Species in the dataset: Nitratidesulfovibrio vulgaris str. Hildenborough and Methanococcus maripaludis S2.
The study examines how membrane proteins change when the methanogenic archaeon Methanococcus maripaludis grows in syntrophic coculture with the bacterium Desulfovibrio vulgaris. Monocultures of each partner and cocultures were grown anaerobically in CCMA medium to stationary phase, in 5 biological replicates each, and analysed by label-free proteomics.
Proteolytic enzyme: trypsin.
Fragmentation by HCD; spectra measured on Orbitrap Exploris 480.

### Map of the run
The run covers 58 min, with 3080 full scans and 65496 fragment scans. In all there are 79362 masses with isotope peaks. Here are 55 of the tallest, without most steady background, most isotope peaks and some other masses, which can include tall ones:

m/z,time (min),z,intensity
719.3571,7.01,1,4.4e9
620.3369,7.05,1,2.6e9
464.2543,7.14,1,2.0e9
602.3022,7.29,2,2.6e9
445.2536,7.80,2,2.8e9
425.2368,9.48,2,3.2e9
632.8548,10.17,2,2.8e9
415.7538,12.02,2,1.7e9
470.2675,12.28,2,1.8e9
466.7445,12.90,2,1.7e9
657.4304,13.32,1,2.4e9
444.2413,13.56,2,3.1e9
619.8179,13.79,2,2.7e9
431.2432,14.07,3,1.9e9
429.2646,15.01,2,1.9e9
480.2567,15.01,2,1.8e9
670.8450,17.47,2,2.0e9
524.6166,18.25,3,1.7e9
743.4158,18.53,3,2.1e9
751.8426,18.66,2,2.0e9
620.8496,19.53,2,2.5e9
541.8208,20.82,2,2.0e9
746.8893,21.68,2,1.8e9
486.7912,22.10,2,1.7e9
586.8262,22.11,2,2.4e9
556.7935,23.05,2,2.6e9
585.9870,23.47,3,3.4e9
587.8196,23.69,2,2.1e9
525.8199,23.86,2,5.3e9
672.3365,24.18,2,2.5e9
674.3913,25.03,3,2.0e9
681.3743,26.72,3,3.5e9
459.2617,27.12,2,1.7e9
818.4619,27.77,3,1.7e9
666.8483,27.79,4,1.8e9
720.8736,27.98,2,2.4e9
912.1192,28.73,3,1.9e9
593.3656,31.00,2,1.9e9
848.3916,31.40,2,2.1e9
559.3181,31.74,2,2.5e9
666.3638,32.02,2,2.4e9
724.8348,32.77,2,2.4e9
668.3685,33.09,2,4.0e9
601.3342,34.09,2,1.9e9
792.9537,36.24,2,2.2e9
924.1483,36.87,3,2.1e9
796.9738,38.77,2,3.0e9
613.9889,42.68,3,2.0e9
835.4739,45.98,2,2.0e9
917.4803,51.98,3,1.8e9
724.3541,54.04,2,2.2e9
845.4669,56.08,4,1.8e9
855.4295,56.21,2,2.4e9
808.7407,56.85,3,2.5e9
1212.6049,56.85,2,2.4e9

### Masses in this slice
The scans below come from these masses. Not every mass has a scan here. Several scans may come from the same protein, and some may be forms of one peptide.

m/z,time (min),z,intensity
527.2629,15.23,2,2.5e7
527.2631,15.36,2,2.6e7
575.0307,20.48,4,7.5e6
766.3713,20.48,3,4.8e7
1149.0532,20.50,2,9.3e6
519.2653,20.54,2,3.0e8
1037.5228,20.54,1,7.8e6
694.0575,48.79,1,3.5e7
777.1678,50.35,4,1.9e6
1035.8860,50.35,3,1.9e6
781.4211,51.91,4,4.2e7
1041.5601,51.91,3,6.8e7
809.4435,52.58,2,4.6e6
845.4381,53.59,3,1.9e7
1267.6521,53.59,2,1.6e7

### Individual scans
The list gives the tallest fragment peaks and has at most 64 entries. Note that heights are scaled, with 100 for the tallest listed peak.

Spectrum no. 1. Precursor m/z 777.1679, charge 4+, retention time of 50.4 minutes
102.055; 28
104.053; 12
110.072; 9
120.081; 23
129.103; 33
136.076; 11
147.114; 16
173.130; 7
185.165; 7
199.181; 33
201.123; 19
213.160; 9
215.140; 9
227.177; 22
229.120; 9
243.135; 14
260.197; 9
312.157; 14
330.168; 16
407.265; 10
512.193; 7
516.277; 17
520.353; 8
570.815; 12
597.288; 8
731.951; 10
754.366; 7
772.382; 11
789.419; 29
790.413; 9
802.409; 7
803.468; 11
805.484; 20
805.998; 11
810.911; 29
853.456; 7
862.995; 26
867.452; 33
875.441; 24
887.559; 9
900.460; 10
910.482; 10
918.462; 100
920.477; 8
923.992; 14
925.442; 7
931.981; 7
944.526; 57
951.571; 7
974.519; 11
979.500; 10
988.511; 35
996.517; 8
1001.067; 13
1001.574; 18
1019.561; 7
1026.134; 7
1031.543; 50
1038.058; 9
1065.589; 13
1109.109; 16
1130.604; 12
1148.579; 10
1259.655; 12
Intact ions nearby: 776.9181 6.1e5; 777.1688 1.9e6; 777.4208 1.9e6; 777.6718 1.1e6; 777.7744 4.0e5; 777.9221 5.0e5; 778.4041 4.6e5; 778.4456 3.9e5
Identified fragments:
y1+: 147.114
y2+: 260.197
y3+: 407.265
y4+: 520.353
y7+: 789.419
y8+: 918.462
y9+: 1031.543
y9++: 516.277
y10+: 1130.604
y11+: 1259.655
b2+: 227.177
b7+: 803.468
b9+: 1019.561
b10+: 1148.579
b14++: 810.911
b15++: 867.452
b16++: 923.992
b17++: 988.511
b18++: 1038.058
b24+++: 900.460
y1-H2O+: 129.103
y7-NH3+: 772.382
y16-NH3++: 920.477
b14-NH3++: 802.409
b17-H2O++: 979.500
a2+: 199.181
int VL-CO: 185.165
int DI-CO: 201.123
int VL: 213.160
int IE-CO: 215.140
int DI: 229.120
int IE: 243.135
Imm-E: 102.055
Imm-F: 120.081
Best hit: IIFSKDVSEETQKDIIEVLEN[-17.0265]GDIFLK [70%]
From: Type-2 serine--tRNA ligase (serS, O30520), if the peptide is right

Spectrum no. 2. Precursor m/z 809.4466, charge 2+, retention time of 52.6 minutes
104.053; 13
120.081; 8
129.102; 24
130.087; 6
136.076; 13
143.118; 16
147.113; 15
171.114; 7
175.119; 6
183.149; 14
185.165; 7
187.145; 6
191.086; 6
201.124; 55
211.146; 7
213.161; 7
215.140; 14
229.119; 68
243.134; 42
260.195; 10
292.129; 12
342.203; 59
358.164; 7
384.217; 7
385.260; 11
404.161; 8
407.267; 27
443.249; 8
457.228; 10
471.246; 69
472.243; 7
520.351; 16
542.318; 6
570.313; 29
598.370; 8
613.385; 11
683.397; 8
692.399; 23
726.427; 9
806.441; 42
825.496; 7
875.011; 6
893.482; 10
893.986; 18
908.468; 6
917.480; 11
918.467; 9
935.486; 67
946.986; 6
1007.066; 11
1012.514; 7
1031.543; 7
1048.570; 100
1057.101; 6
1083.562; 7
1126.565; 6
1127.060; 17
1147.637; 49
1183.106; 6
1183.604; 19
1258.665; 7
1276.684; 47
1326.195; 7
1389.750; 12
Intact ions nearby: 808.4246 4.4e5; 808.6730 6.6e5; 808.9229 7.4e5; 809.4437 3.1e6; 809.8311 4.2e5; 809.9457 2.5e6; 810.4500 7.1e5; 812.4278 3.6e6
Identified fragments:
y1+: 147.113
y2+: 260.195
y3+: 407.267
y4+: 520.351
y6+: 692.399
y7+: 806.441
y8+: 935.486
y9+: 1048.570
y10+: 1147.637
y11+: 1276.684
b2+: 229.119
b3+: 342.203
b4+: 471.246
b5+: 570.313
b6+: 683.397
y1-H2O+: 129.102
y1-NH3+: 130.087
y8-H2O+: 917.480
y8-NH3+: 918.467
y9-NH3+: 1031.543
y11-H2O+: 1258.665
b8-H2O+: 908.468
a2+: 201.124
a4+: 443.249
a5+: 542.318
int VL-CO: 185.165
int VL: 213.161
int IE-CO: 215.140
int IE: 243.134
Imm-F: 120.081
Best hit: DIIEVLENGDIFLK [99%]
From: Type-2 serine--tRNA ligase (serS, O30520)

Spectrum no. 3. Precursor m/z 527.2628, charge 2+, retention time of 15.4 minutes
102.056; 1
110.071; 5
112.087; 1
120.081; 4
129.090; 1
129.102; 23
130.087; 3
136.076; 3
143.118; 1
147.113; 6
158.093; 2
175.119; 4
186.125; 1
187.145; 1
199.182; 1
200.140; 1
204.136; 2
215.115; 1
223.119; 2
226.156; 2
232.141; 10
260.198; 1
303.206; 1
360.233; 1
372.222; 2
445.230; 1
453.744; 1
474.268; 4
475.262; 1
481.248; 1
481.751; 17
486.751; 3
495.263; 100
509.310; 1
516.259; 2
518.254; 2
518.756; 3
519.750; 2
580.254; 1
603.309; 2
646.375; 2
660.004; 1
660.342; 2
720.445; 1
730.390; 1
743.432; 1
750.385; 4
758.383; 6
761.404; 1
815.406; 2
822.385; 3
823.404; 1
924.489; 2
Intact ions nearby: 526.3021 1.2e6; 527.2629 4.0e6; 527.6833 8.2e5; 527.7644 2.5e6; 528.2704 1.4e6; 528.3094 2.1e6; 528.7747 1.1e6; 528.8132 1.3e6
Identified fragments:
y1+: 175.119
y2+: 232.141
y4+: 474.268
y5+: 603.309
y6+: 750.385
y7++: 453.744
b4+: 580.254
b6+: 822.385
y1-NH3+: 158.093
y2-NH3+: 215.115
y7-NH3++: 445.230
b4-CH4SO+: 516.259
b6-CH4SO+: 758.383
b7-CH4SO+: 815.406
p-CH4SO++: 495.263
p-H2O++: 518.254
Imm-E: 102.056
Imm-R-NH3: 112.087
Imm-F: 120.081
p-H2O++ isotope: 518.756
Best hit: M[+15.9949]RFELEGR [99%]
From: Type-2 serine--tRNA ligase (serS, O30520)

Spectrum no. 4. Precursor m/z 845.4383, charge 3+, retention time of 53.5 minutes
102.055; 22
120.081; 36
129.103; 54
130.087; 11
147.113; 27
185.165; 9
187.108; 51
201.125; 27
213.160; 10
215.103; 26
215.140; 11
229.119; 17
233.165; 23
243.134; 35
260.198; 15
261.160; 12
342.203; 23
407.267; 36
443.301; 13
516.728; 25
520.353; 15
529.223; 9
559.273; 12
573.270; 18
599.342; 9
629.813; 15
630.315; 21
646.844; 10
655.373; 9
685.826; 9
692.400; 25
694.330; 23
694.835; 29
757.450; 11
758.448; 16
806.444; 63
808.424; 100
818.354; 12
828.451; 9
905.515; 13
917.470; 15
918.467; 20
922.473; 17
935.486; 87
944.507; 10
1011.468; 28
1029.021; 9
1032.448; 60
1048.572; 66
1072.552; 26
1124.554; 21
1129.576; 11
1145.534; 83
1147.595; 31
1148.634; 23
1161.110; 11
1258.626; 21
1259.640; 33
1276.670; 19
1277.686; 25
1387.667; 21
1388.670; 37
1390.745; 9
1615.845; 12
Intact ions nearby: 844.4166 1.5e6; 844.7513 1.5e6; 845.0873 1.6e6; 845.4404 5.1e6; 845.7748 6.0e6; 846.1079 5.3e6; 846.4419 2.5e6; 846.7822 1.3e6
Relative to scan 2, this peptide measures about 916.41 Da heavier. Shared peaks include that scan's y1+, y2+, y3+, y4+, y6+, y7+, y8+ and y9+. Moved by the same mass: scan 2's b2+ to 1145.534 (b10+ here), b3+ to 1258.626 (b11+ here), b4+ to 1387.667 (b12+ here).
Identified fragments:
y1+: 147.113
y2+: 260.198
y3+: 407.267
y4+: 520.353
y6+: 692.400
y7+: 806.444
y8+: 935.486
y9+: 1048.572
b2+: 215.103
b9+: 1032.448
b9++: 516.728
b10+: 1145.534
b10++: 573.270
b11+: 1258.626
b11++: 629.813
b12+: 1387.667
b12++: 694.330
y1-H2O+: 129.103
y1-NH3+: 130.087
y8-H2O+: 917.470
y8-NH3+: 918.467
b12-NH3++: 685.826
a2+: 187.108
int VL-CO: 185.165
int DI-CO: 201.125
int VL: 213.160
int IE-CO: 215.140
int DI: 229.119
int IF-CO: 233.165
int IE: 243.134
int IF: 261.160
int DII: 342.203
Imm-E: 102.055
Imm-F: 120.081
b11++ isotope: 630.315
b12++ isotope: 694.835
Best hit: DVSEETQKDIIEVLENGDIFLK [99%]
From: Type-2 serine--tRNA ligase (serS, O30520)

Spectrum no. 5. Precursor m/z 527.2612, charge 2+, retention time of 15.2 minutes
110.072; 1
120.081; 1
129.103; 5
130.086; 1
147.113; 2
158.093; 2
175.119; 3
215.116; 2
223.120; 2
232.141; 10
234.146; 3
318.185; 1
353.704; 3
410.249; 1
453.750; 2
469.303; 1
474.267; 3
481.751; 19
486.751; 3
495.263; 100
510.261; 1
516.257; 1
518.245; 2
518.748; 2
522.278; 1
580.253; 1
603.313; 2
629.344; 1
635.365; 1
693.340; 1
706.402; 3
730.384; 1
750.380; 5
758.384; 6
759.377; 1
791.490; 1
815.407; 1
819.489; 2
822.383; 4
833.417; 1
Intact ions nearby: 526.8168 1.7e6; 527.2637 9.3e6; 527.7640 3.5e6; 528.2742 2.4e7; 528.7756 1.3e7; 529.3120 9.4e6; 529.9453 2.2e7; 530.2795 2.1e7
The same precursor as scan 3 and at about the same time. The peaks in common include scan 3's b4+, b6+, y1+, y2+, y4+, y5+ and y6+.
Identified fragments:
y1+: 175.119
y2+: 232.141
y4+: 474.267
y5+: 603.313
y6+: 750.380
b4+: 580.253
b5+: 693.340
b6+: 822.383
y1-NH3+: 158.093
y2-NH3+: 215.116
b4-CH4SO+: 516.257
b5-CH4SO+: 629.344
b6-CH4SO+: 758.384
b7-CH4SO+: 815.407
p-CH4SO++: 495.263
p-NH3++: 518.748
Imm-F: 120.081
Best hit: M[+15.9949]RFELEGR [99%]
From: Type-2 serine--tRNA ligase (serS, O30520)

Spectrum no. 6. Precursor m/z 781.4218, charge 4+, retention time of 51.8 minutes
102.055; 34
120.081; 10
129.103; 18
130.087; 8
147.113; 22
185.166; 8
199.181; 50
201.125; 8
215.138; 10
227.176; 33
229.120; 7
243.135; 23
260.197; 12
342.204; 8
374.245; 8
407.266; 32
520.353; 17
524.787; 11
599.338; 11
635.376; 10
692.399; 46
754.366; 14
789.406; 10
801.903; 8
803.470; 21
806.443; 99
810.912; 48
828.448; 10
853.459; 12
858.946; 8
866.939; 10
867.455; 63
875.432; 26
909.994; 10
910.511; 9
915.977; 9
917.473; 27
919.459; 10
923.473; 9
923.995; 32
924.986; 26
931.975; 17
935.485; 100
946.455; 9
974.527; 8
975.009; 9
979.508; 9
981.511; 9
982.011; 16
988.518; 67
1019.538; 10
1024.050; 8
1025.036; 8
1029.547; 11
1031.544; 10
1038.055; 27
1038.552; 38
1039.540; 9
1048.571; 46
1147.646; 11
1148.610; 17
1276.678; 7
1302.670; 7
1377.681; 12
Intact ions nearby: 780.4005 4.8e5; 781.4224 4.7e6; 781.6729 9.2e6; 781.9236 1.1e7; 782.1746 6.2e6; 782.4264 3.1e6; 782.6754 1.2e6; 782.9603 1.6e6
Against scan 4, this peptide measures about 588.37 Da heavier. Shared peaks include that scan's y1+, y2+, y3+, y4+, y6+, y7+, y8+ and y9+. Shifted by that mass, divided by the ion's charge: scan 4's b2+ to 803.470 (b7+ here), b9++ to 810.912 (b14++ here), b10++ to 867.455 (b15++ here), b11++ to 923.995 (b16++ here), b12++ to 988.518 (b17++ here).
Identified fragments:
y1+: 147.113
y2+: 260.197
y3+: 407.266
y4+: 520.353
y5+: 635.376
y6+: 692.399
y7+: 806.443
y8+: 935.485
y9+: 1048.571
y9++: 524.787
y10+: 1147.646
y11+: 1276.678
b2+: 227.176
b3+: 374.245
b7+: 803.470
b9+: 1019.538
b12+: 1377.681
b14++: 810.912
b15++: 867.455
b16++: 923.995
b17++: 988.518
b18++: 1038.055
y1-H2O+: 129.103
y1-NH3+: 130.087
y8-H2O+: 917.473
y9-NH3+: 1031.544
b14-H2O++: 801.903
b15-NH3++: 858.946
b17-H2O++: 979.508
b18-NH3++: 1029.547
a2+: 199.181
int DI-CO: 201.125
int IE-CO: 215.138
int DI: 229.120
int IE: 243.135
int DII: 342.204
Imm-E: 102.055
Imm-F: 120.081
b18++ isotope: 1038.552
Best hit: IIFSKDVSEETQKDIIEVLENGDIFLK [99%]
From: Type-2 serine--tRNA ligase (serS, O30520)

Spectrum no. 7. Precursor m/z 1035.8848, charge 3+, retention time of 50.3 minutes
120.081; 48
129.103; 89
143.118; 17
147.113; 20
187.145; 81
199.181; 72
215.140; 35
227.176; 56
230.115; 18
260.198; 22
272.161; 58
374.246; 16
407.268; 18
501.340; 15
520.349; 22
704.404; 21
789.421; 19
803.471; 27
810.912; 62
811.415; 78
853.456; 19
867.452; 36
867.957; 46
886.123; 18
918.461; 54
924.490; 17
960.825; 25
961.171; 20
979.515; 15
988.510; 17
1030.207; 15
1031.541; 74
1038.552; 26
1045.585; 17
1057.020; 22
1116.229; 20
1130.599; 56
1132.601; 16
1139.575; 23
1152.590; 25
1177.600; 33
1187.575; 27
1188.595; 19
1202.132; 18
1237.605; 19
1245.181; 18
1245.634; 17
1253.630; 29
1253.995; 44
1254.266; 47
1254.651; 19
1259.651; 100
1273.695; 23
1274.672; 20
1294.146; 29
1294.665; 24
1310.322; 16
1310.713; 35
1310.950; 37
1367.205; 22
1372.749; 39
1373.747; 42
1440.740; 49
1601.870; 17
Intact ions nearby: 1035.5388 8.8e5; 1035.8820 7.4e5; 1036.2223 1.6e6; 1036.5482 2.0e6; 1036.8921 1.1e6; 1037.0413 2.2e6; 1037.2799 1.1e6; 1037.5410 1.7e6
Relative to scan 6, the neutral mass is about 17.03 Da lighter. Recurring here: scan 6's b7+, b14++, b15++, b17++, y1+, y2+, y3+ and y4+. Moved by the same mass: scan 6's y7+ to 789.421, y8+ to 918.461, y9+ to 1031.541, y10+ to 1130.599, y11+ to 1259.651.
Identified fragments:
y1+: 147.113
y2+: 260.198
y3+: 407.268
y4+: 520.349
y7+: 789.421
y8+: 918.461
y9+: 1031.541
y10+: 1130.599
y11+: 1259.651
y12+: 1372.749
y17++: 979.515
b2+: 227.176
b3+: 374.246
b6+: 704.404
b7+: 803.471
b14++: 810.912
b15++: 867.452
b17++: 988.510
y1-H2O+: 129.103
a2+: 199.181
p-NH3+++: 1030.207
Imm-F: 120.081
b14++ isotope: 811.415
b15++ isotope: 867.957
y12+ isotope: 1373.747
Best hit: IIFSKDVSEETQKDIIEVLEN[-17.0265]GDIFLK [70%]
From: Type-2 serine--tRNA ligase (serS, O30520), if the peptide is right

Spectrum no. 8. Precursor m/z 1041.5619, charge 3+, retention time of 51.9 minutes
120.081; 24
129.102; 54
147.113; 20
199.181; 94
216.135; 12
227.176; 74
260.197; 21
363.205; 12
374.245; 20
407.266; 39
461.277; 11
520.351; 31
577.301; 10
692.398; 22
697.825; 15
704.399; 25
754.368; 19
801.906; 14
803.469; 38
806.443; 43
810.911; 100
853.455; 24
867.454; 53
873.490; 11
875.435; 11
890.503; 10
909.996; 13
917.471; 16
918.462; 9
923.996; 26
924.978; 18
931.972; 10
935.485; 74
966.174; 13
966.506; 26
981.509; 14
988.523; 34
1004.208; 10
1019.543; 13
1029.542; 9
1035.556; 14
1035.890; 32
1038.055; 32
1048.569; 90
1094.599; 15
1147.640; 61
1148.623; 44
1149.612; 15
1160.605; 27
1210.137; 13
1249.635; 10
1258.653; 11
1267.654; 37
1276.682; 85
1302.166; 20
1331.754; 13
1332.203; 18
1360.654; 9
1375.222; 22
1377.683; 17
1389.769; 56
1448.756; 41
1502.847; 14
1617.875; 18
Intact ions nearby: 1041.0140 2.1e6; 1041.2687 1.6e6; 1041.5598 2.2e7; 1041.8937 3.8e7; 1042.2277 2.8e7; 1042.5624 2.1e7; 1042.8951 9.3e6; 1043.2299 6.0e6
Same neutral mass as scan 6, at another charge and at about the same time. Shared peaks include that scan's y3+, y4+, y6+, y7+, y8+, y9+, y10+ and y11+.
Identified fragments:
y1+: 147.113
y2+: 260.197
y3+: 407.266
y4+: 520.351
y6+: 692.398
y7+: 806.443
y8+: 935.485
y9+: 1048.569
y10+: 1147.640
y11+: 1276.682
y12+: 1389.769
y13+: 1502.847
y14+: 1617.875
y15++: 873.490
y20++: 1160.605
y21++: 1210.137
y22++: 1267.654
y24++: 1375.222
y25++: 1448.756
y25+++: 966.174
b2+: 227.176
b3+: 374.245
b4+: 461.277
b6+: 704.399
b7+: 803.469
b8+: 890.503
b9+: 1019.543
b11+: 1249.635
b12+: 1377.683
b14++: 810.911
b15++: 867.454
b16++: 923.996
b17++: 988.523
b18++: 1038.055
b19++: 1094.599
b23++: 1302.166
y1-H2O+: 129.102
y8-H2O+: 917.471
y8-NH3+: 918.462
b14-H2O++: 801.906
b18-NH3++: 1029.542
a2+: 199.181
p-H2O+++: 1035.556
p-NH3+++: 1035.890
int SK: 216.135
int FSK: 363.205
Imm-F: 120.081
y25+++ isotope: 966.506
Best hit: IIFSKDVSEETQKDIIEVLENGDIFLK [99%]
From: Type-2 serine--tRNA ligase (serS, O30520)

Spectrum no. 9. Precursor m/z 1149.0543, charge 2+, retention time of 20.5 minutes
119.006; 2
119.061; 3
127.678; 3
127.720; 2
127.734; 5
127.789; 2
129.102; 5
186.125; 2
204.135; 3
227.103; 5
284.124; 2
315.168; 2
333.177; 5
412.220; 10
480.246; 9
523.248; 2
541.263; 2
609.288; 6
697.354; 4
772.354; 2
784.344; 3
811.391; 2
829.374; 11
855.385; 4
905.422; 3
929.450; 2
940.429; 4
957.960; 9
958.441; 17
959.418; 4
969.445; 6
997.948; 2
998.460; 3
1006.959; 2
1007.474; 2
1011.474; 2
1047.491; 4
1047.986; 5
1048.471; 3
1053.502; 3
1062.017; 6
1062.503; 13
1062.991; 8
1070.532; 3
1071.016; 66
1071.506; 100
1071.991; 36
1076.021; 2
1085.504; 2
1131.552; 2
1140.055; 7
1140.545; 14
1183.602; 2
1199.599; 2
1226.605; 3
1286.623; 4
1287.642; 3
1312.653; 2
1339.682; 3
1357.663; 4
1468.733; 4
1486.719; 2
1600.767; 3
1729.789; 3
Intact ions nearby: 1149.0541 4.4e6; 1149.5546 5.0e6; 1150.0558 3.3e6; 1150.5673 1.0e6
Identified fragments:
y2+: 204.135
y3+: 333.177
y4+: 480.246
y5+: 609.288
y6+: 772.354
y7+: 829.374
y9+: 1071.506
y10+: 1199.599
y11+: 1286.623
y12+: 1357.663
y13+: 1486.719
y14+: 1600.767
y15+: 1729.789
y16++: 929.450
y17++: 957.960
y19++: 1071.016
b7+: 697.354
b8+: 811.391
b9+: 940.429
b10+: 1011.474
b12+: 1226.605
b13+: 1339.682
b14+: 1468.733
b19++: 1047.491
y2-H2O+: 186.125
y3-H2O+: 315.168
y9-H2O+: 1053.502
y19-NH3++: 1062.503
a2+: 129.102
p-H2O++: 1140.055
p-NH3++: 1140.545
int PE: 227.103
int PEG: 284.124
int PEGK: 412.220
int PEGKE: 541.263
b19++ isotope: 1047.986
Best hit: GVPEGKENEASKIEGYEFEGK [99%]
From: Type-2 serine--tRNA ligase (serS, O30520)

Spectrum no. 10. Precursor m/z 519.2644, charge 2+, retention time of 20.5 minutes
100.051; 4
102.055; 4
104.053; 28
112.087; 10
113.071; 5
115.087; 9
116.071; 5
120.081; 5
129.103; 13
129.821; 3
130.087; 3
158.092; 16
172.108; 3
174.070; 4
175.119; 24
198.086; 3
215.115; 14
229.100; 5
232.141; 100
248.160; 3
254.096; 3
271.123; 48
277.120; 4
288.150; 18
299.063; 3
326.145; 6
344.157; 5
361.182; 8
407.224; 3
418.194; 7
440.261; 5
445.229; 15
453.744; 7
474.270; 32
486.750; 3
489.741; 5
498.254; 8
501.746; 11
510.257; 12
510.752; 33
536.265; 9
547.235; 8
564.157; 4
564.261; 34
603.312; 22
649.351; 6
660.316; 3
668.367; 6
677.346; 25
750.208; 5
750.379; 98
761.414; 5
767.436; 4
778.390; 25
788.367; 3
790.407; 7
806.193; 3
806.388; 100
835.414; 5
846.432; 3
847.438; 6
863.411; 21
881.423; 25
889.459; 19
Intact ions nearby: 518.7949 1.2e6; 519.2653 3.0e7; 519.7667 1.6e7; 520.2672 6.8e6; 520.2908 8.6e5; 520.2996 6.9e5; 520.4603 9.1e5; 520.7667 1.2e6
Compared with scan 5, this peptide measures about 15.99 Da lighter. Recurring here: that scan's y1+, y2+, y4+, y5+ and y6+. Shifted by that mass: scan 5's b4+ to 564.261, b5+ to 677.346, b6+ to 806.388.
Identified fragments:
y1+: 175.119
y2+: 232.141
y3+: 361.182
y4+: 474.270
y5+: 603.312
y6+: 750.379
y7++: 453.744
b2+: 288.150
b4+: 564.261
b5+: 677.346
b6+: 806.388
b7+: 863.411
y1-NH3+: 158.092
y2-NH3+: 215.115
y3-NH3+: 344.157
y7-NH3+: 889.459
y7-NH3++: 445.229
b2-NH3+: 271.123
b3-NH3+: 418.194
b4-NH3+: 547.235
b5-NH3+: 660.316
a3+: 407.224
a4+: 536.265
a5+: 649.351
a6+: 778.390
a7+: 835.414
p-H2O++: 510.257
p-NH3++: 510.752
int FE: 277.120
Imm-E: 102.055
Imm-M: 104.053
Imm-R-NH3: 112.087
Imm-F: 120.081
Best hit: MRFELEGR [99%]
From: Type-2 serine--tRNA ligase (serS, O30520)

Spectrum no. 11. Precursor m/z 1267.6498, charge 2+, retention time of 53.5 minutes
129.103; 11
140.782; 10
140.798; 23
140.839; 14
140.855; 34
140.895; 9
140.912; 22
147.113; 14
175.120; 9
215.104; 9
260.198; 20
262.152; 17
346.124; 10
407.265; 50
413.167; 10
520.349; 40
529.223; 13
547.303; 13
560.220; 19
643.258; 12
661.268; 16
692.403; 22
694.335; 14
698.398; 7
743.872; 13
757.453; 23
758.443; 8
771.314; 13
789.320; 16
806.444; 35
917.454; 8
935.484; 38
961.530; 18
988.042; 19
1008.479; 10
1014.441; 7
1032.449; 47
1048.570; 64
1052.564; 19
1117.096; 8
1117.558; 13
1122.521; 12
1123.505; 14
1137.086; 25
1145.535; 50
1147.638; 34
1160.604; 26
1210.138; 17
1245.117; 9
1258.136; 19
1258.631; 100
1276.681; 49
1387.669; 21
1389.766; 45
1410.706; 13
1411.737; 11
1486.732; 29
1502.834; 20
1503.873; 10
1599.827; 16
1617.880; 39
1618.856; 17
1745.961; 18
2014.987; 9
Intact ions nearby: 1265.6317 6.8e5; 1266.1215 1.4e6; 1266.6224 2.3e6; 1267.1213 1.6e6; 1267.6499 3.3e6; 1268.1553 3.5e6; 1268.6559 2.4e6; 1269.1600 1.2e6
Same neutral mass as scan 4, at another charge and at about the same time. Shared peaks include scan 4's y1+, y2+, y3+, y4+, y6+, y7+, y8+ and y9+.
Identified fragments:
y1+: 147.113
y2+: 260.198
y3+: 407.265
y4+: 520.349
y6+: 692.403
y7+: 806.444
y8+: 935.484
y9+: 1048.570
y10+: 1147.638
y11+: 1276.681
y12+: 1389.766
y14+: 1617.880
y15+: 1745.961
y17++: 988.042
y18++: 1052.564
y19++: 1117.096
y20++: 1160.604
y21++: 1210.138
b2+: 215.104
b5+: 560.220
b6+: 661.268
b7+: 789.320
b9+: 1032.449
b10+: 1145.535
b11+: 1258.631
b12+: 1387.669
b12++: 694.335
b13+: 1486.732
b13++: 743.872
b14+: 1599.827
y1-H2O+: 129.103
b4-H2O+: 413.167
b6-H2O+: 643.258
b7-H2O+: 771.314
b9-H2O+: 1014.441
int SEE: 346.124
Best hit: DVSEETQKDIIEVLENGDIFLK [99%]
From: Type-2 serine--tRNA ligase (serS, O30520)

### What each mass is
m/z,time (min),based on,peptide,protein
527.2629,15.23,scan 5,M[+15.9949]RFELEGR,serS
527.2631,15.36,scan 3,M[+15.9949]RFELEGR,serS
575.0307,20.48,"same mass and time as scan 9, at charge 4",GVPEGKENEASKIEGYEFEGK,serS
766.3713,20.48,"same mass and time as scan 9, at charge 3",GVPEGKENEASKIEGYEFEGK,serS
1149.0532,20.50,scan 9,GVPEGKENEASKIEGYEFEGK,serS
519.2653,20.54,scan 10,MRFELEGR,serS
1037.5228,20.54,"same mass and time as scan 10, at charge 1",MRFELEGR,serS
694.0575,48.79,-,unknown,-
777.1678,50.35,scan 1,IIFSKDVSEETQKDIIEVLEN[-17.0265]GDIFLK (uncertain),"serS, if the peptide is right"
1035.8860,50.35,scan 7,IIFSKDVSEETQKDIIEVLEN[-17.0265]GDIFLK (uncertain),"serS, if the peptide is right"
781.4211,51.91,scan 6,IIFSKDVSEETQKDIIEVLENGDIFLK,serS
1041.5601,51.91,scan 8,IIFSKDVSEETQKDIIEVLENGDIFLK,serS
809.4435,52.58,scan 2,DIIEVLENGDIFLK,serS
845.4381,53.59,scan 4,DVSEETQKDIIEVLENGDIFLK,serS
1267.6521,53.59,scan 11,DVSEETQKDIIEVLENGDIFLK,serS

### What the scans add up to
- Scans 2, 3, 4, 5, 6, 8, 9, 10 and 11: 5 peptides of Type-2 serine--tRNA ligase (serS, O30520). These scans cover residues 1-56 of its 514 residues. Scans 1 and 7 may belong here too.